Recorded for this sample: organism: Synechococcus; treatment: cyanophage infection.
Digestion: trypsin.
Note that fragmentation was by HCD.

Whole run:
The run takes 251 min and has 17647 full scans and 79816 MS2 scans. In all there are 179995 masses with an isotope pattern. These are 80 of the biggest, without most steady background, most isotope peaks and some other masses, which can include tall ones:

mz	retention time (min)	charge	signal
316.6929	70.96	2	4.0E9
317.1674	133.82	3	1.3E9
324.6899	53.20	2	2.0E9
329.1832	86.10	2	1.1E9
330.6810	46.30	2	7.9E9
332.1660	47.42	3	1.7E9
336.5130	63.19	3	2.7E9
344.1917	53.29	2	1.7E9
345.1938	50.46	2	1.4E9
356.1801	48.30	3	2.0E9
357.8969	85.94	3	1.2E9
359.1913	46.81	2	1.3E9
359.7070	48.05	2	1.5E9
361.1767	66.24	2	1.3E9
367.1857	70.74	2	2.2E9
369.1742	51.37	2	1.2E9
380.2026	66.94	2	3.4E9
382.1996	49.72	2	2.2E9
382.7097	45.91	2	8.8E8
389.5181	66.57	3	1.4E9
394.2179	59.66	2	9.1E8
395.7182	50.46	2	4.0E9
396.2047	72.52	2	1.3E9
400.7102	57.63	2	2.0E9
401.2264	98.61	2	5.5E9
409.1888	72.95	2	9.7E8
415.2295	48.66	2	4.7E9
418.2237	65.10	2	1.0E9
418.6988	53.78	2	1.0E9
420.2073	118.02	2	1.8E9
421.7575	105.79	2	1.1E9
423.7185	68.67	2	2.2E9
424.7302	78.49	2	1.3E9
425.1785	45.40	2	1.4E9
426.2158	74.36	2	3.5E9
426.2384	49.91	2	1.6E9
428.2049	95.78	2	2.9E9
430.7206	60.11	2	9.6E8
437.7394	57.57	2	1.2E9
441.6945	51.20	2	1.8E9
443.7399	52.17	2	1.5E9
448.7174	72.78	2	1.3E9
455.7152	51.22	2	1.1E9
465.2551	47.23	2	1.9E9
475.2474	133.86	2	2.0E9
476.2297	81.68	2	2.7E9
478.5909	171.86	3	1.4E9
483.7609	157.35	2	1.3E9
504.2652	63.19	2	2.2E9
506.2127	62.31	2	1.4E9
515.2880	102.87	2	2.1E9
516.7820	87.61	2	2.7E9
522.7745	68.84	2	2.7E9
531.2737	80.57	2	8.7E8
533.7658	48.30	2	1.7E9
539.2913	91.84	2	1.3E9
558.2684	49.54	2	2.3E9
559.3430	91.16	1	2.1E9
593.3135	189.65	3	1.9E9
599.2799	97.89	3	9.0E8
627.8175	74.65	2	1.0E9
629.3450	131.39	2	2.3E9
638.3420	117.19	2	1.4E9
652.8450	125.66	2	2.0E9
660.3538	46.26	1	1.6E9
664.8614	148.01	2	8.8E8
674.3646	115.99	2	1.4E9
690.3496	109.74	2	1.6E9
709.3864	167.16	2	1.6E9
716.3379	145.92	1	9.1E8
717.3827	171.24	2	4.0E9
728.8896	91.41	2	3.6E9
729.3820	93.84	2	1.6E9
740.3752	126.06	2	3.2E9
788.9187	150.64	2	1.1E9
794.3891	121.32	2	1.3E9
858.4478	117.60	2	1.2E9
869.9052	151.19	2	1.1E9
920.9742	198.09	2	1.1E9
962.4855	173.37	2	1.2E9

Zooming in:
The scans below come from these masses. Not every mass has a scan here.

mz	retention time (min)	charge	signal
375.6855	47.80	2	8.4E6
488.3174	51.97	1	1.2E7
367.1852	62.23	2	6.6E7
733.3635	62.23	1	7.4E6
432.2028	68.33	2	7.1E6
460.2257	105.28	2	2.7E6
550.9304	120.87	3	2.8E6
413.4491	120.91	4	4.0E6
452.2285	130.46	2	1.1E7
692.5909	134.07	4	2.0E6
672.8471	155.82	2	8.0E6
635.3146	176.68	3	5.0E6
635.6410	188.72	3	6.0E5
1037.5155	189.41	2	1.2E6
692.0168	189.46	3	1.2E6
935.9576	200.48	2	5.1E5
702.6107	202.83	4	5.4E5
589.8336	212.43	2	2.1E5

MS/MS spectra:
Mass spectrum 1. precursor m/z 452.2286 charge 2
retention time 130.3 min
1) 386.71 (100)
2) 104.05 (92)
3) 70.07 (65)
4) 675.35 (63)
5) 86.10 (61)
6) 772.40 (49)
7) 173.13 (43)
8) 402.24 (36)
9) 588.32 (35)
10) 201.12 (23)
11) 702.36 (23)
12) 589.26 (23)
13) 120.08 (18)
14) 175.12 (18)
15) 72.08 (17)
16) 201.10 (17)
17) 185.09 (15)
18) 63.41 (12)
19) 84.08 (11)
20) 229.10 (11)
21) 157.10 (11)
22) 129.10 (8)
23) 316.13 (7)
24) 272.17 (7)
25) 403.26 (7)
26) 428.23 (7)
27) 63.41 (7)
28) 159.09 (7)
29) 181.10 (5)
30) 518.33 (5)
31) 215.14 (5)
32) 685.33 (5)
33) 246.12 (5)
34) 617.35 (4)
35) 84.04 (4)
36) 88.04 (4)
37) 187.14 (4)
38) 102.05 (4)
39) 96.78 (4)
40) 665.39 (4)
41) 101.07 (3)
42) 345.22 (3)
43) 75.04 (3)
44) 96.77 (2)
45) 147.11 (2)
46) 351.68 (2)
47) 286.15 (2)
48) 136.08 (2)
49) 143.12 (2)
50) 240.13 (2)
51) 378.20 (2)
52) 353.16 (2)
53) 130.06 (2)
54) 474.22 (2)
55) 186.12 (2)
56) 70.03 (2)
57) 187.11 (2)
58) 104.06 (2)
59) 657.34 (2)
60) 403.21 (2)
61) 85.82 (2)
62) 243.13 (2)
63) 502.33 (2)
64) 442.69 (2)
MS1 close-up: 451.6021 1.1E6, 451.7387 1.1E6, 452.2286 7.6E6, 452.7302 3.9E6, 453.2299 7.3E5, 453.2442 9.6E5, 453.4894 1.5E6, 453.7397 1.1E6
Fragment annotation: 175.12 (y1), 345.22 (y3), 402.24 (y4), 588.32 (y5), 675.35 (y6), 772.40 (y7), 386.71 (y7^2), 229.10 (b2), 316.13 (b3), 286.15 (y5-17^2), 657.34 (y6-18), 201.10 (a2), 157.10 (internal-PS-28), 185.09 (internal-PS), 70.07 (Imm-P), 72.08 (Imm-V), 104.05 (Imm-M), 159.09 (Imm-W)
Top candidate: MPSWGAVR, probability 99%

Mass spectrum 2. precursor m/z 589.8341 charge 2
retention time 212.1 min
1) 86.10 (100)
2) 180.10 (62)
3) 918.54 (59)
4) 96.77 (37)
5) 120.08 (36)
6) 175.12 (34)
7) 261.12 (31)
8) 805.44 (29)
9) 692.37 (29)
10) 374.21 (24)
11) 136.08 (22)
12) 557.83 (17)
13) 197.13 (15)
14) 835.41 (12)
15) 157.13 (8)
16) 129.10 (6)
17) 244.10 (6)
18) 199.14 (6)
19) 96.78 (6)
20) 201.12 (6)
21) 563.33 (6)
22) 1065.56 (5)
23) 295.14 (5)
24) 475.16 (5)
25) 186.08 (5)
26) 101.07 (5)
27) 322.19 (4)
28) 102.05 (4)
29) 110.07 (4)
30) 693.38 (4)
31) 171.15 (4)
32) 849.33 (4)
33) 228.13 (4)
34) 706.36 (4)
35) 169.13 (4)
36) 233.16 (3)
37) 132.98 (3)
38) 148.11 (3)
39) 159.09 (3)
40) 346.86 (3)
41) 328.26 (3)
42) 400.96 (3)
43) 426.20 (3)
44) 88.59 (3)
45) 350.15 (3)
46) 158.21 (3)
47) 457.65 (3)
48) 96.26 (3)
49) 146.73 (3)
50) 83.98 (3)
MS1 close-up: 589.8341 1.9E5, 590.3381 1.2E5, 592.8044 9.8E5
Fragment annotation: 175.12 (y1), 322.19 (y2), 563.33 (y4), 692.37 (y5), 805.44 (y6), 918.54 (y7), 1065.56 (y8), 261.12 (b2), 374.21 (b3), 197.13 (b2-64), 557.83 (precursor-64^2), 86.10 (Imm-L/I), 101.07 (Imm-Q), 102.05 (Imm-E), 120.08 (Imm-F)
Top candidate: LM[Oxidation]LIEQLFR, probability 99%

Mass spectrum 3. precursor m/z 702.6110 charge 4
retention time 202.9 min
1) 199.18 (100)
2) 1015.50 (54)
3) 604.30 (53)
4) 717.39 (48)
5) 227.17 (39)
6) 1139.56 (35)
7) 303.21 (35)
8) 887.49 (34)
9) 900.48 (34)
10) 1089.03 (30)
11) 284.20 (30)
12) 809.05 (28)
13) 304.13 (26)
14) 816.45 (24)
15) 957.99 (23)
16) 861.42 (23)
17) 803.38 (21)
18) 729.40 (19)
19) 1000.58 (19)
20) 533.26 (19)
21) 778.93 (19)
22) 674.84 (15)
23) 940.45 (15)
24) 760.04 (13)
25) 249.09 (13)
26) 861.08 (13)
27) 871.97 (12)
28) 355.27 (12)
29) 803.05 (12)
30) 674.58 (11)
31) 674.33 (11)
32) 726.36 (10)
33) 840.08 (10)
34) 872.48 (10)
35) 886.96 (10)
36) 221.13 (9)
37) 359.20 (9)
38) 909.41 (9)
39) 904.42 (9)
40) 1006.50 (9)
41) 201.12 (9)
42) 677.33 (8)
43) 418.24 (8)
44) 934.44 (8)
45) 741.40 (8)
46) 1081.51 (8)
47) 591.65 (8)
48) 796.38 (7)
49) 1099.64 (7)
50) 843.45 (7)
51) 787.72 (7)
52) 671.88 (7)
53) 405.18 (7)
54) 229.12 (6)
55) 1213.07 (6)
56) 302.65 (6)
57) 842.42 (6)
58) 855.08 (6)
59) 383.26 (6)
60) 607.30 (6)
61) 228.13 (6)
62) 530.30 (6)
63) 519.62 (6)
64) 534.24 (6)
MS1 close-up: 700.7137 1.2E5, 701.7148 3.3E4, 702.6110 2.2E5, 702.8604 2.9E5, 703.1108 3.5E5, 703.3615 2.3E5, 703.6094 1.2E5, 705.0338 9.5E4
Fragment annotation: 303.21 (y2), 418.24 (y3), 533.26 (y4), 604.30 (y5), 302.65 (y5^2), 717.39 (y6), 359.20 (y6^2), 816.45 (y7), 887.49 (y8), 1000.58 (y9), 1099.64 (y10), 671.88 (y12^2), 729.40 (y13^2), 778.93 (y14^2), 519.62 (y14^3), 843.45 (y15^2), 871.97 (y16^2), 900.48 (y17^2), 957.99 (y18^2), 1015.50 (y19^2), 677.33 (y19^3), 1089.03 (y20^2), 726.36 (y20^3), 1139.56 (y21^2), 760.04 (y21^3), 1213.07 (y22^2), 809.05 (y22^3), 861.08 (y24^3), 674.33 (y25^4), 227.17 (b2), 284.20 (b3), 383.26 (b4), 530.30 (b5), 904.42 (b17^2), 1006.50 (y19-18^2), 199.18 (a2), 355.27 (a4), 201.12 (internal-EV-28), 229.12 (internal-EV), 249.09 (internal-M[Oxidation]T), 304.13 (internal-GVM[Oxidation]), 405.18 (internal-GVM[Oxidation]T), 674.58 (y25^4 M+1), 674.84 (y25^4 M+2), 861.42 (y24^3 M+1)
Top candidate: IIGVM[Oxidation]TFDDGGEVDDKVIAVLADDKR, probability 99%

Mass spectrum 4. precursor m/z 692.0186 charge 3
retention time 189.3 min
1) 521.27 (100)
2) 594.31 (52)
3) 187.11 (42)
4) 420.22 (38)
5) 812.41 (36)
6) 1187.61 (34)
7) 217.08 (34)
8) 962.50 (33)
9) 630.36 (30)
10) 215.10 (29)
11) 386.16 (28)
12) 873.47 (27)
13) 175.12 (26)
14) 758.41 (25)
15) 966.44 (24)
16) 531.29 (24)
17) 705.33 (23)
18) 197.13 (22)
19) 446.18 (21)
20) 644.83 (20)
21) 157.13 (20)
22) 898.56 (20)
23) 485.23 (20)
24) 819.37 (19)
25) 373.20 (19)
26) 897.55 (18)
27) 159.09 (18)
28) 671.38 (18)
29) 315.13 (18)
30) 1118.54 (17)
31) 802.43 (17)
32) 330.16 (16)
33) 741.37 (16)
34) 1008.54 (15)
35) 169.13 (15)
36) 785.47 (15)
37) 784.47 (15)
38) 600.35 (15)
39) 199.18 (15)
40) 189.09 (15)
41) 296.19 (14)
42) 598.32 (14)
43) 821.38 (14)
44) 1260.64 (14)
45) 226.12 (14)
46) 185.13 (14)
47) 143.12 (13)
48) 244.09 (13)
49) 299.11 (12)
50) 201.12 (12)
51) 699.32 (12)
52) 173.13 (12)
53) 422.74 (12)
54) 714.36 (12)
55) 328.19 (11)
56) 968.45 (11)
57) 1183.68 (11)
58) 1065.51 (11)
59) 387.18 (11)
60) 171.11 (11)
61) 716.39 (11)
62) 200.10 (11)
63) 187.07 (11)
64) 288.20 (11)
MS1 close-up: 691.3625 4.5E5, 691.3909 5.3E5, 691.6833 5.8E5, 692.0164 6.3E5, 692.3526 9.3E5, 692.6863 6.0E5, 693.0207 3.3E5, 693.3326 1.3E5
Fragment annotation: 175.12 (y1), 288.20 (y2), 531.29 (y4), 630.36 (y5), 758.41 (y6), 962.50 (y8), 1187.61 (y10), 594.31 (y10^2), 644.83 (y11^2), 217.08 (b2), 330.16 (b3), 189.09 (a2), 159.09 (Imm-W)
Top candidate: SELWAAQTPQGFQVDQLR, probability 99%

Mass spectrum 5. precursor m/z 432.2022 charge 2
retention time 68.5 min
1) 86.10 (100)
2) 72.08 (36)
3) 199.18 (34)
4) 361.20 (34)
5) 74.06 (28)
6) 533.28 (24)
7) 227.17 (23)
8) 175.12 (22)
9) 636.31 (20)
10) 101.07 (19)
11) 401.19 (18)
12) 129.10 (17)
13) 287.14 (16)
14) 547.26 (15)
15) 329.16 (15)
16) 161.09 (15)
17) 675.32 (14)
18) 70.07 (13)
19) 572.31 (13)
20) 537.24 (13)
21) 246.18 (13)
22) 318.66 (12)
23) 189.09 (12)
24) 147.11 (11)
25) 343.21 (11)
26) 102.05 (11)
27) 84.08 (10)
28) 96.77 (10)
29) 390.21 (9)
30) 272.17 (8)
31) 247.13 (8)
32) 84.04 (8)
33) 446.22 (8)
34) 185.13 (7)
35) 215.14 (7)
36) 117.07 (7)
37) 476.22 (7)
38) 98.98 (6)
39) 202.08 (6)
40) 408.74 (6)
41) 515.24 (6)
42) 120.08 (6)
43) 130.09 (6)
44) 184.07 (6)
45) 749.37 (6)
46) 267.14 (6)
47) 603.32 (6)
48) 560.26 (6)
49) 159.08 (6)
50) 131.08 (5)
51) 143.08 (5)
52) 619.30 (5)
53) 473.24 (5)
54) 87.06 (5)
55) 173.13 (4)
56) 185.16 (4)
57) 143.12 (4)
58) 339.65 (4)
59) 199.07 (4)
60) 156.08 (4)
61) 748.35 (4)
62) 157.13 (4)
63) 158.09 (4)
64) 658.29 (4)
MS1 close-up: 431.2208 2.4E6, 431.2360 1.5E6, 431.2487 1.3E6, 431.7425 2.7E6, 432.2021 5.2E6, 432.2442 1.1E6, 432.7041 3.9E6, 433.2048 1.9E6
Fragment annotation: 175.12 (y1), 361.20 (y2), 476.22 (y3), 547.26 (y4), 675.32 (y5), 189.09 (b2), 158.09 (y1-17), 658.29 (y5-17), 329.16 (y5-18^2), 74.06 (a1), 161.09 (a2), 84.04 (Imm-Q-17), 101.07 (Imm-Q)
Top candidate: TSQADWR, probability 99%

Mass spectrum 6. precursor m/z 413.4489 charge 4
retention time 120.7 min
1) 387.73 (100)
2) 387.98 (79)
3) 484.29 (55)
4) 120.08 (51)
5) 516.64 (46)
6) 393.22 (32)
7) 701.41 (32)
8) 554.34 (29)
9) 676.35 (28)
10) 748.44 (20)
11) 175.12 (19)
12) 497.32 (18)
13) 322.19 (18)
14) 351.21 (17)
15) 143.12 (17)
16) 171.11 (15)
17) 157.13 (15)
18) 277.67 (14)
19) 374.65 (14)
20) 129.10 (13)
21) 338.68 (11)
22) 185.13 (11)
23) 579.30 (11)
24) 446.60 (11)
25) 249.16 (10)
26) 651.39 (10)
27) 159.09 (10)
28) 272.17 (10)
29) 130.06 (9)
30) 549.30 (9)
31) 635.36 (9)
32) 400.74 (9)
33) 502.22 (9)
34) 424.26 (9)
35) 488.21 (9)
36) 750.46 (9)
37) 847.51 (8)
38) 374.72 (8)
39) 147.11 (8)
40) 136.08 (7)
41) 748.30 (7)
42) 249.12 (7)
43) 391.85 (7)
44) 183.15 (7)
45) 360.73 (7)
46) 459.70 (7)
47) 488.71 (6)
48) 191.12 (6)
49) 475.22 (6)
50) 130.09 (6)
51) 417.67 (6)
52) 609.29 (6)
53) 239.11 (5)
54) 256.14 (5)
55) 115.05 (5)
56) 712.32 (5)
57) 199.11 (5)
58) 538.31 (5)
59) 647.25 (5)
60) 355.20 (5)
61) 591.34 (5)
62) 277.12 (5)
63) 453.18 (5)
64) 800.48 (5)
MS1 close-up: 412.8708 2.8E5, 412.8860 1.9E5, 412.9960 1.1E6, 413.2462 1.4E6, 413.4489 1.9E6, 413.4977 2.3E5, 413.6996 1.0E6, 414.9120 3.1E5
Fragment annotation: 175.12 (y1), 322.19 (y2), 393.22 (y3), 579.30 (y4), 676.35 (y5), 338.68 (y5^2), 712.32 (y11^2), 475.22 (y11^3), 115.05 (b2), 488.21 (b9^2), 120.08 (Imm-F), 159.09 (Imm-W)
Top candidate: GGITHEQHDPWAFR, probability 99%
Probable second peptide in the scan: TPLRPGGGIVFGPKPR/4 at m/z 413.00, with 199.11 (b2), 272.17 (y2), 497.32 (y4), 554.34 (y5), 701.41 (y6), 800.48 (y7)

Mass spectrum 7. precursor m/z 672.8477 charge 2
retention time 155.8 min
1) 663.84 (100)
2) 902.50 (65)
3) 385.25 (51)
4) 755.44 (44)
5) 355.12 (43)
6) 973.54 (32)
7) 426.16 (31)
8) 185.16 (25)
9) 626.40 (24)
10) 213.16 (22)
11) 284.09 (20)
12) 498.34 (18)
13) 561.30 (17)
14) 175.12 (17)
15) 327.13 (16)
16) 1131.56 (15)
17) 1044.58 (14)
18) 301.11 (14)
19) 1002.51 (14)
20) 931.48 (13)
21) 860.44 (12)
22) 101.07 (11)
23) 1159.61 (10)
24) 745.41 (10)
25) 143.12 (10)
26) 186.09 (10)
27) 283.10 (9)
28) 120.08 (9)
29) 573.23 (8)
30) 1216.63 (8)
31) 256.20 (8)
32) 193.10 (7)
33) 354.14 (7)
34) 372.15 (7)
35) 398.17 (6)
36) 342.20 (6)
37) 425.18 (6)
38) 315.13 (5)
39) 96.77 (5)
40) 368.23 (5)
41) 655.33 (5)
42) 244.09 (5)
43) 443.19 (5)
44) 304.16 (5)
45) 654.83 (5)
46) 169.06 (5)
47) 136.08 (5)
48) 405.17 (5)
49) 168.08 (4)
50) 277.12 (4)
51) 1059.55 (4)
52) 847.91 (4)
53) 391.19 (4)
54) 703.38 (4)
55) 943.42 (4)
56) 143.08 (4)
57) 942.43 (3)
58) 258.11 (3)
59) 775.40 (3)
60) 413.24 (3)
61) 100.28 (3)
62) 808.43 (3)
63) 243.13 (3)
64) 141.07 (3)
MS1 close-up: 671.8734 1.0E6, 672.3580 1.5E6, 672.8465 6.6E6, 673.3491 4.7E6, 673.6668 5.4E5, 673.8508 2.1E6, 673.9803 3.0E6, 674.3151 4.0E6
Fragment annotation: 175.12 (y1), 385.25 (y3), 498.34 (y4), 626.40 (y5), 755.44 (y6), 902.50 (y7), 973.54 (y8), 1044.58 (y9), 1159.61 (y10), 1216.63 (y11), 186.09 (b2), 301.11 (b3), 372.15 (b4), 443.19 (b5), 368.23 (y3-17), 168.08 (b2-18), 169.06 (b2-17), 283.10 (b3-18), 284.09 (b3-17), 354.14 (b4-18), 355.12 (b4-17), 425.18 (b5-18), 426.16 (b5-17), 573.23 (b6-17), 942.43 (b9-18), 943.42 (b9-17), 101.07 (a1), 663.84 (precursor-18^2), 143.08 (internal-AA), 244.09 (internal-GDA), 258.11 (internal-EQ), 277.12 (internal-FE), 315.13 (internal-GDAA), 405.17 (internal-FEQ), 120.08 (Imm-F)
Top candidate: QGDAAFEQLPIR, probability 99%

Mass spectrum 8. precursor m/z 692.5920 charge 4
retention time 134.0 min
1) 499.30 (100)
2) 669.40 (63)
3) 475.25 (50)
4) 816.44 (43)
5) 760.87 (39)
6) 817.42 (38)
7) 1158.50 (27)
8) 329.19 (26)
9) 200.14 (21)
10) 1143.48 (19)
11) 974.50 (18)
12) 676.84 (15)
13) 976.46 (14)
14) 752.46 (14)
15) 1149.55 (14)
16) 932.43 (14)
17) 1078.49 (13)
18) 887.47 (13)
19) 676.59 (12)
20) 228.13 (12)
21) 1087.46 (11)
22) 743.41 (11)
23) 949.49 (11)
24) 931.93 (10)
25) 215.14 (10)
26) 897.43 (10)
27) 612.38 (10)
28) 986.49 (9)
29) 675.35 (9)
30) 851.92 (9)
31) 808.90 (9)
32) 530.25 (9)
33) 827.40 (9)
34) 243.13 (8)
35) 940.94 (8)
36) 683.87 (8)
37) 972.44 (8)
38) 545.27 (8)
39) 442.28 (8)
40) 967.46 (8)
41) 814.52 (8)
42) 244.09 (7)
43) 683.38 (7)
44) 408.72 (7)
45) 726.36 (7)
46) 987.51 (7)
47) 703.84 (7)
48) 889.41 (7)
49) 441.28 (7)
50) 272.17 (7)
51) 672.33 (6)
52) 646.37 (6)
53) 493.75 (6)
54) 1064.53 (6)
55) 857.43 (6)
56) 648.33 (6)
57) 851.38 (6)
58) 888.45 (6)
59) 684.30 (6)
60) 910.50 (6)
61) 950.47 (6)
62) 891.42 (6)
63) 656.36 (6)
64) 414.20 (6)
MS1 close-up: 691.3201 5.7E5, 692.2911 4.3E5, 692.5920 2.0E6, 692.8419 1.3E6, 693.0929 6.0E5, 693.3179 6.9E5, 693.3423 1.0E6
Fragment annotation: 272.17 (y2), 329.19 (y3), 442.28 (y4), 499.30 (y5), 612.38 (y6), 669.40 (y7), 816.44 (y8), 408.72 (y8^2), 887.47 (y9), 974.50 (y10), 891.42 (y16^2), 441.28 (b5), 743.41 (b8), 986.49 (b10), 493.75 (b10^2), 1149.55 (b11), 703.84 (b13^2), 760.87 (b14^2), 817.42 (b15^2), 545.27 (b15^3), 897.43 (b16^2), 940.94 (b17^2), 976.46 (b18^2), 1078.49 (b20^2), 910.50 (y10-64), 672.33 (y13-18^2), 808.90 (b15-17^2), 931.93 (b17-18^2), 932.43 (b17-17^2), 967.46 (b18-18^2), 676.59 (precursor-64^4), 200.14 (internal-NL-28), 228.13 (internal-NL), 244.09 (internal-NE)
Top candidate: KGLAASSQNEYKENLC[Carbamidomethyl]SAM[Oxidation]GIGIGPR, probability 99%

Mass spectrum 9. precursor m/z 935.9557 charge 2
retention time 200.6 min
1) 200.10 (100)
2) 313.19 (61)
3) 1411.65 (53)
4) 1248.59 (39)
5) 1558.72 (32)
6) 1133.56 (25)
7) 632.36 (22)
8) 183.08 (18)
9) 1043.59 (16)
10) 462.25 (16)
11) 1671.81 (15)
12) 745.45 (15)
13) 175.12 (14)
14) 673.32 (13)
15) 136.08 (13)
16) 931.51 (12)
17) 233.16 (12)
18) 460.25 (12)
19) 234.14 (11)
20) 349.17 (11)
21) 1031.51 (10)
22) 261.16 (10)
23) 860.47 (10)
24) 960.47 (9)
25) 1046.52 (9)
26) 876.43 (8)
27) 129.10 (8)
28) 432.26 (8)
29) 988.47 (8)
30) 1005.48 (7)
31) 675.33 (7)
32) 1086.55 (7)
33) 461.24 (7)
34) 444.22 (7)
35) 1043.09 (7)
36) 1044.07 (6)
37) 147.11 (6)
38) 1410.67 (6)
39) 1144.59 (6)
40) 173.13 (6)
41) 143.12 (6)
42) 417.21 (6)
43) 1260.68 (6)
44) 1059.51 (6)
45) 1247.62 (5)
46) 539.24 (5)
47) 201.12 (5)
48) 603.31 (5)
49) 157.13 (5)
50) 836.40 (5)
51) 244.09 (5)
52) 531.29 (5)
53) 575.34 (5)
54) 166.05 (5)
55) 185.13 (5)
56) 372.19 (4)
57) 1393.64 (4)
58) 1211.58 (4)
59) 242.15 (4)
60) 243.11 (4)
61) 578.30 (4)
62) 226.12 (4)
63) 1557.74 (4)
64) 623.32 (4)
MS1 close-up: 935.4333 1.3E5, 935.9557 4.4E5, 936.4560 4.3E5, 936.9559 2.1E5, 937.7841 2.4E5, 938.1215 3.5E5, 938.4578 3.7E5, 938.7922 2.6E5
Fragment annotation: 147.11 (y1), 234.14 (y2), 349.17 (y3), 462.25 (y4), 575.34 (y5), 632.36 (y6), 745.45 (y7), 860.47 (y8), 931.51 (y9), 1046.52 (y10), 1133.56 (y11), 1248.59 (y12), 1411.65 (y13), 1558.72 (y14), 1671.81 (y15), 200.10 (b2), 313.19 (b3), 460.25 (b4), 623.32 (b5), 129.10 (y1-18), 1393.64 (y13-18), 183.08 (b2-17), 432.26 (a4), 233.16 (internal-LF-28), 242.15 (internal-QL), 261.16 (internal-LF), 136.08 (Imm-Y)
Top candidate: AQLFYDSDADLGLLN[Deamidated]SK, probability 99%

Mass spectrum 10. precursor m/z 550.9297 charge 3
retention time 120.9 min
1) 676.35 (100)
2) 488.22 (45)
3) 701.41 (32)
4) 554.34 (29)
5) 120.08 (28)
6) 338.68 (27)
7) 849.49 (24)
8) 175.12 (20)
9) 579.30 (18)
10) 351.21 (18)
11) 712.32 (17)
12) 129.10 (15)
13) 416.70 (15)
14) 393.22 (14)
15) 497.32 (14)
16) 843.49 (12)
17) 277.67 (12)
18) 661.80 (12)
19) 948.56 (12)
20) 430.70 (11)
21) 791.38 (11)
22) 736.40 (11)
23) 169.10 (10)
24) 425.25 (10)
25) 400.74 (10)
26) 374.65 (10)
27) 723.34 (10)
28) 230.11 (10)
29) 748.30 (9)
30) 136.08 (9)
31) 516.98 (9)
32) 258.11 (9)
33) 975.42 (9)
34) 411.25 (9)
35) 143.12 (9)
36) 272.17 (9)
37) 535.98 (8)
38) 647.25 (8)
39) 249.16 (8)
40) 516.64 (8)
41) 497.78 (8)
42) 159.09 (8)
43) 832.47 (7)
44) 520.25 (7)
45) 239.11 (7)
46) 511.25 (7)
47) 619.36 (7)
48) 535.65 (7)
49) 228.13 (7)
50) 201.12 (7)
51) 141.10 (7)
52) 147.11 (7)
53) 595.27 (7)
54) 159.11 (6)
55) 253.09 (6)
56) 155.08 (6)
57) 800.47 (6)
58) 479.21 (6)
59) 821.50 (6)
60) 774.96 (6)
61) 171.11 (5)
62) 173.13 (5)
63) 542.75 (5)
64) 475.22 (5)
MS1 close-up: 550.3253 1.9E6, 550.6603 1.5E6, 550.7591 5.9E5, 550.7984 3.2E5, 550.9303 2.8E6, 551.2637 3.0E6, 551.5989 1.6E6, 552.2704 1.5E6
Same neutral mass as scan 6, in a different charge state and at about the same time. Recurring here: that scan's b9^2, y1, y3, y4, y5, y5^2, y11^2 and y11^3.
Fragment annotation: 175.12 (y1), 393.22 (y3), 579.30 (y4), 676.35 (y5), 338.68 (y5^2), 791.38 (y6), 661.80 (y10^2), 712.32 (y11^2), 475.22 (y11^3), 228.13 (b3), 595.27 (b6), 723.34 (b7), 430.70 (b8^2), 975.42 (b9), 488.22 (b9^2), 479.21 (b9-18^2), 143.12 (internal-GI-28), 171.11 (internal-GI), 230.11 (internal-EQ-28), 239.11 (internal-TH), 253.09 (internal-HD), 258.11 (internal-EQ), 120.08 (Imm-F), 159.09 (Imm-W)
Top candidate: GGITHEQHDPWAFR, probability 99%
Probable second peptide in the scan: TPLRPGGGIVFGPKPR/3 at m/z 550.33, with 272.17 (y2), 497.32 (y4), 554.34 (y5), 701.41 (y6), 736.40 (b8), 800.47 (y7), 849.49 (b9), 948.56 (b10)

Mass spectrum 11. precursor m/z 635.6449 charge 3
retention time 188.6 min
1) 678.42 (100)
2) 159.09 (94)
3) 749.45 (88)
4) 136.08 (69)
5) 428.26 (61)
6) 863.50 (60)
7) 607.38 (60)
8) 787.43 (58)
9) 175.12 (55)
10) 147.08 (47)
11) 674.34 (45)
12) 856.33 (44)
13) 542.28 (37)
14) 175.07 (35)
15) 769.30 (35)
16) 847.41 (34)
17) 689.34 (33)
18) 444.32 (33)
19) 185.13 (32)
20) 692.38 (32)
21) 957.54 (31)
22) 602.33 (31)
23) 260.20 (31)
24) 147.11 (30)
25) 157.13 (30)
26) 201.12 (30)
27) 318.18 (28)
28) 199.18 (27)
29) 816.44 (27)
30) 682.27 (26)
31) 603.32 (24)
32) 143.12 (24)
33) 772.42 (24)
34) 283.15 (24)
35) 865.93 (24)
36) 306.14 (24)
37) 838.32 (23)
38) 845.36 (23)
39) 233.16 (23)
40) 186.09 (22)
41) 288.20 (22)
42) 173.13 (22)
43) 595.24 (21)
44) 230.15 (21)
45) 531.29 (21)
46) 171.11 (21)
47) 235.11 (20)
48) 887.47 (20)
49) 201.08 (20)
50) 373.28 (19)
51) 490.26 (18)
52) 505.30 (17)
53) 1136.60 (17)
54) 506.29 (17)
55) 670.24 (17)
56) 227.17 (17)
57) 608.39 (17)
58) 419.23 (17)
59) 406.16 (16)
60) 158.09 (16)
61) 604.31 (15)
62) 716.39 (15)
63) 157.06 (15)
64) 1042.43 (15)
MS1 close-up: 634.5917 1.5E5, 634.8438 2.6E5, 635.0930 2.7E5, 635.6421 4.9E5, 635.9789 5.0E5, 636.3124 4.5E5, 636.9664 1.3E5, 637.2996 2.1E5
Fragment annotation: 147.11 (y1), 260.20 (y2), 373.28 (y3), 444.32 (y4), 607.38 (y5), 678.42 (y6), 749.45 (y7), 863.50 (y8), 1136.60 (y10), 865.93 (y16^2), 175.07 (b2), 670.24 (b7), 769.30 (b8), 856.33 (b9), 1042.43 (b10), 157.06 (b2-18), 838.32 (b9-18), 147.08 (a2), 157.13 (internal-AL-28), 158.09 (internal-NA-28), 185.13 (internal-AL), 186.09 (internal-NA), 199.18 (internal-LI-28), 227.17 (internal-LI), 235.11 (internal-AY), 306.14 (internal-AAY), 136.08 (Imm-Y), 159.09 (Imm-W)
Top candidate: SSGN[Deamidated]AHDVSWNAAYALIK, probability 95%

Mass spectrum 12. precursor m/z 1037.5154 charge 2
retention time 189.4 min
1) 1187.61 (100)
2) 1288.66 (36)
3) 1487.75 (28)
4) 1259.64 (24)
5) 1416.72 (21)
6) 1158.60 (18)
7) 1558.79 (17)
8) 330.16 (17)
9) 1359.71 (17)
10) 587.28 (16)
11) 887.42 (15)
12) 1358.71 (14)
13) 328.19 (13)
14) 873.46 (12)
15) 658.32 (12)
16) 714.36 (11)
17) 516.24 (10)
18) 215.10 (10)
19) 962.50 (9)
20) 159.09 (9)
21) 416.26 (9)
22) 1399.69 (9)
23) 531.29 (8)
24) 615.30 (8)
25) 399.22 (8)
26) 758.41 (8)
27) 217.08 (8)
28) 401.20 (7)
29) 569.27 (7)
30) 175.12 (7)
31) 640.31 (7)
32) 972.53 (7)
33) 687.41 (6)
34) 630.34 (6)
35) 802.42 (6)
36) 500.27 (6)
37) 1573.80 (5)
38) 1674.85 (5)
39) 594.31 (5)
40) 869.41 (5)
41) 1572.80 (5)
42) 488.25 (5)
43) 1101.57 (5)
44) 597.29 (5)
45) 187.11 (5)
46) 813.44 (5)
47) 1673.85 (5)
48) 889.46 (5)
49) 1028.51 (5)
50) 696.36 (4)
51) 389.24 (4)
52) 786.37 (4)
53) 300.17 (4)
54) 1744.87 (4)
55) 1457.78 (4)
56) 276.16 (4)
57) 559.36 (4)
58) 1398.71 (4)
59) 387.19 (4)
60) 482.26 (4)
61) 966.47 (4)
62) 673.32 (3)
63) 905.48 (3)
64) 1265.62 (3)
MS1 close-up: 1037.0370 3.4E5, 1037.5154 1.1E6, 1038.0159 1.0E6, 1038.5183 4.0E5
Same neutral mass as scan 4, in a different charge state and at about the same time. Recurring here: that scan's b2, b3, y1, y4, y6, y8, y10 and y10^2.
Fragment annotation: 175.12 (y1), 416.26 (y3), 531.29 (y4), 758.41 (y6), 905.48 (y7), 962.50 (y8), 1187.61 (y10), 594.31 (y10^2), 1288.66 (y11), 1416.72 (y12), 1487.75 (y13), 1558.79 (y14), 1744.87 (y15), 217.08 (b2), 330.16 (b3), 516.24 (b4), 587.28 (b5), 658.32 (b6), 786.37 (b7), 887.42 (b8), 1398.71 (y12-18), 1399.69 (y12-17), 569.27 (b5-18), 640.31 (b6-18), 869.41 (b8-18), 966.47 (b9-18), 488.25 (a4), 1028.51 (precursor-18^2), 300.17 (internal-LW), 159.09 (Imm-W)
Top candidate: SELWAAQTPQGFQVDQLR, probability 99%
Probable second peptide in the scan: DVLATDVVTGEVADQGLIEK/2 at m/z 1036.54, with 215.10 (b2), 276.16 (y2), 328.19 (b3), 389.24 (y3), 399.22 (b4), 500.27 (b5), 615.30 (b6), 714.36 (b7), 802.42 (y7), 813.44 (b8), 873.46 (y8), 972.53 (y9), 1101.57 (y10), 1158.60 (y11), 1259.64 (y12), 1358.71 (y13), 1457.78 (y14), 1572.80 (y15), 1673.85 (y16)

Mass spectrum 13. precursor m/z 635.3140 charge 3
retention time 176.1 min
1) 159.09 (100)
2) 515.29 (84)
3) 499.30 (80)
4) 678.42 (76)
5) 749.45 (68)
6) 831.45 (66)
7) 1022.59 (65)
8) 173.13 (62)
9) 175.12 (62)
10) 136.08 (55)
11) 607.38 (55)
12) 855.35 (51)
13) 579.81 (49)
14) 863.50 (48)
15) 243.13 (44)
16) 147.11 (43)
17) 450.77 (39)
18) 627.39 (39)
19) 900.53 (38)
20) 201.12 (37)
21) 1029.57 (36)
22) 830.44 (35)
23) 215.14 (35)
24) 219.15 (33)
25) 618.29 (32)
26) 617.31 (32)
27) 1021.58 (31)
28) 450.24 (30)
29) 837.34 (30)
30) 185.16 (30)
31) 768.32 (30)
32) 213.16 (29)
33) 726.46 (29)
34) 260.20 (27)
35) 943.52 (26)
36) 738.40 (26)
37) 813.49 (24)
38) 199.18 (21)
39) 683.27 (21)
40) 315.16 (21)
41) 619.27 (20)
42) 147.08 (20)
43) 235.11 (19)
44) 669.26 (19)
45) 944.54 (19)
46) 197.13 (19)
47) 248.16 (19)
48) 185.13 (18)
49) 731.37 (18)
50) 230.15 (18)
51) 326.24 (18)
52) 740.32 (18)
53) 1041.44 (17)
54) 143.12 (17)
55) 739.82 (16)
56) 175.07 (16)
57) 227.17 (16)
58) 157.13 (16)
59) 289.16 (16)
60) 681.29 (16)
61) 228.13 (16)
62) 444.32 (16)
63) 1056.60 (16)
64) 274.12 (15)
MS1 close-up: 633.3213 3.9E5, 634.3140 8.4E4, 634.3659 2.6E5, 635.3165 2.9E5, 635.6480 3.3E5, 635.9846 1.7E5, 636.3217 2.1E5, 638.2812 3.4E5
Compared with scan 11, this peptide measures about 0.99 Da lighter. Shared peaks include scan 11's b2, y1, y2, y4, y5, y6, y7 and y8. Moved by the same mass: scan 11's b7 to 669.26, b8 to 768.32, b9 to 855.35, b10 to 1041.44.
Fragment annotation: 147.11 (y1), 260.20 (y2), 444.32 (y4), 607.38 (y5), 678.42 (y6), 749.45 (y7), 863.50 (y8), 175.07 (b2), 669.26 (b7), 768.32 (b8), 855.35 (b9), 1041.44 (b10), 837.34 (b9-18), 147.08 (a2), 136.08 (Imm-Y), 159.09 (Imm-W)
Top candidate: SSGNAHDVSWNAAYALIK, probability 99%

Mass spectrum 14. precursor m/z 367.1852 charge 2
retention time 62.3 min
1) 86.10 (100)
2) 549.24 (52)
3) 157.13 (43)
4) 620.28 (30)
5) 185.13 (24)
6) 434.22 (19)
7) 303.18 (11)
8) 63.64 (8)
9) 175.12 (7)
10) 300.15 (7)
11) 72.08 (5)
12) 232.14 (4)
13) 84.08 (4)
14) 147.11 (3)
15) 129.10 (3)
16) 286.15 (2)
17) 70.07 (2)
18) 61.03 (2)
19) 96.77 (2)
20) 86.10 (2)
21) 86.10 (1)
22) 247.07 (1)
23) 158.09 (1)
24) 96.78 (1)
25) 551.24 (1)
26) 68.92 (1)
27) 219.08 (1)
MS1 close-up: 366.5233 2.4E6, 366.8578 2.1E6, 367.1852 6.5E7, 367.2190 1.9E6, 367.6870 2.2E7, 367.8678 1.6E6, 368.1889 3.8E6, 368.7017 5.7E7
Fragment annotation: 175.12 (y1), 232.14 (y2), 303.18 (y3), 434.22 (y4), 549.24 (y5), 620.28 (y6), 185.13 (b2), 300.15 (b3), 158.09 (y1-17), 286.15 (y3-17), 157.13 (a2), 219.08 (internal-DM-28), 247.07 (internal-DM), 86.10 (Imm-L/I)
Top candidate: LADMAGR, probability 99%

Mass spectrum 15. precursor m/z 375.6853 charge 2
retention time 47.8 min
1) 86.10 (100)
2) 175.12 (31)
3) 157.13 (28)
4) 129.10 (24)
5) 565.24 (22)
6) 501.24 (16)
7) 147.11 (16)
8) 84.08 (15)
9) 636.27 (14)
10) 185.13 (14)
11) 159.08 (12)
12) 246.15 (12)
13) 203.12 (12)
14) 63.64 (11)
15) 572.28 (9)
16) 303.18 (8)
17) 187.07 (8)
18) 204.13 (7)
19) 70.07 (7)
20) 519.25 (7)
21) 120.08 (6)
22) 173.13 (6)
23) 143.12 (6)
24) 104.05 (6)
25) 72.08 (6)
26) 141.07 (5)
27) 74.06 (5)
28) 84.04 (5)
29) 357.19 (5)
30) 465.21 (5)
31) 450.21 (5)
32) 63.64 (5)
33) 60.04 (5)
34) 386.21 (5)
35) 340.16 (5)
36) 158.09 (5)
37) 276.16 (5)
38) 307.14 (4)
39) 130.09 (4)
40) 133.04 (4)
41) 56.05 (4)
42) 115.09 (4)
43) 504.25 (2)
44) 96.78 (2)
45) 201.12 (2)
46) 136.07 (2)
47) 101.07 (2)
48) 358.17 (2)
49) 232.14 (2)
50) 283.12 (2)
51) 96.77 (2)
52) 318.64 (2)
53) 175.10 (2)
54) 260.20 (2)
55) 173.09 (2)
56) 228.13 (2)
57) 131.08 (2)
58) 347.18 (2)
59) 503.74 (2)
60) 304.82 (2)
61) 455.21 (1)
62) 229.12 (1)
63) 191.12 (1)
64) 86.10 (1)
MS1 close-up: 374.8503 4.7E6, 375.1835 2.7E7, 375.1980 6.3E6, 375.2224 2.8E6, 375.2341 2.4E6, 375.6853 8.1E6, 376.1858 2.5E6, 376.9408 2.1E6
Fragment annotation: 175.12 (y1), 232.14 (y2), 303.18 (y3), 450.21 (y4), 565.24 (y5), 283.12 (y5^2), 636.27 (y6), 318.64 (y6^2), 185.13 (b2), 158.09 (y1-17), 386.21 (y4-64), 501.24 (y5-64), 572.28 (y6-64), 157.13 (a2), 159.08 (internal-AD-28), 187.07 (internal-AD), 86.10 (Imm-L/I), 104.05 (Imm-M)
Top candidate: LADM[Oxidation]AGR as its M+1 isotope, probability 99%

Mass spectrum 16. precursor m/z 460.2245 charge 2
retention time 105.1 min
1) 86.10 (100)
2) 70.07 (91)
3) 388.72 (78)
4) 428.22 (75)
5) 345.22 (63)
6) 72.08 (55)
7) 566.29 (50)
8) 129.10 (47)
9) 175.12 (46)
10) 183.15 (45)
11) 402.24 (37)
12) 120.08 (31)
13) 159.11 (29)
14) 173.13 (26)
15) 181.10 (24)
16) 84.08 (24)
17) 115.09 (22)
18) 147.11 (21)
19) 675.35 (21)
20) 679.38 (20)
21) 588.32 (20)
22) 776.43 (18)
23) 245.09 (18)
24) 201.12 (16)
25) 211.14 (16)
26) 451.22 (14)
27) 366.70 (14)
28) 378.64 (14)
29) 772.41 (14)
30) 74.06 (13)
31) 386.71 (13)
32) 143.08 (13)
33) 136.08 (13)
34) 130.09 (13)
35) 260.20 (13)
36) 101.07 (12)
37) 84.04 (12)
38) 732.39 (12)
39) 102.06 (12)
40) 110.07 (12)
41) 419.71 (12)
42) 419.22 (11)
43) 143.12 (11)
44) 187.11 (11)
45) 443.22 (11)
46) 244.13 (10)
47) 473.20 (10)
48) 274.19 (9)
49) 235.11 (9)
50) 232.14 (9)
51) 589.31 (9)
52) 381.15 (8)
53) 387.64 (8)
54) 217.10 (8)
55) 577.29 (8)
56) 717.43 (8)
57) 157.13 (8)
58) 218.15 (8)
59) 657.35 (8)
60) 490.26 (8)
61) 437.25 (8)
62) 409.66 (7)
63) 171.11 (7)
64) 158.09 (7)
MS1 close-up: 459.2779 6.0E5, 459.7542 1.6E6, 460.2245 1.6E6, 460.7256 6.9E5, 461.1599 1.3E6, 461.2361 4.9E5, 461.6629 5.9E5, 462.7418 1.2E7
Relative to scan 1, the neutral mass is about 15.99 Da heavier. The peaks in common include that scan's y1, y3, y4, y5, y6, y7 and y7^2. Shifted by that mass: scan 1's b2 to 245.09.
Fragment annotation: 175.12 (y1), 274.19 (y2), 345.22 (y3), 402.24 (y4), 588.32 (y5), 675.35 (y6), 772.41 (y7), 386.71 (y7^2), 245.09 (b2), 158.09 (y1-17), 657.35 (y6-18), 181.10 (b2-64), 217.10 (a2), 428.22 (precursor-64^2), 451.22 (precursor-18^2), 70.07 (Imm-P), 72.08 (Imm-V)
Top candidate: M[Oxidation]PSWGAVR, probability 99%

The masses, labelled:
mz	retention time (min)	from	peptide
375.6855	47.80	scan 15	LADM[Oxidation]AGR as its M+1 isotope
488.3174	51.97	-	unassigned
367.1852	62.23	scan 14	LADMAGR
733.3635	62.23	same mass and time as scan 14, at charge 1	LADMAGR
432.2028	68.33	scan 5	TSQADWR
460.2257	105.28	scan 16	M[Oxidation]PSWGAVR
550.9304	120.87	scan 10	GGITHEQHDPWAFR
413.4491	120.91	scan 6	GGITHEQHDPWAFR
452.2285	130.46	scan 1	MPSWGAVR
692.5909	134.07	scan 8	KGLAASSQNEYKENLC[Carbamidomethyl]SAM[Oxidation]GIGIGPR
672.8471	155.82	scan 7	QGDAAFEQLPIR
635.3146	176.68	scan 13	SSGNAHDVSWNAAYALIK
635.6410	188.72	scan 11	SSGN[Deamidated]AHDVSWNAAYALIK
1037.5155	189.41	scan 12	SELWAAQTPQGFQVDQLR
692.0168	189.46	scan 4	SELWAAQTPQGFQVDQLR
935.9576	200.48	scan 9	AQLFYDSDADLGLLN[Deamidated]SK
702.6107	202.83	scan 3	IIGVM[Oxidation]TFDDGGEVDDKVIAVLADDKR
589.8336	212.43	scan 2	LM[Oxidation]LIEQLFR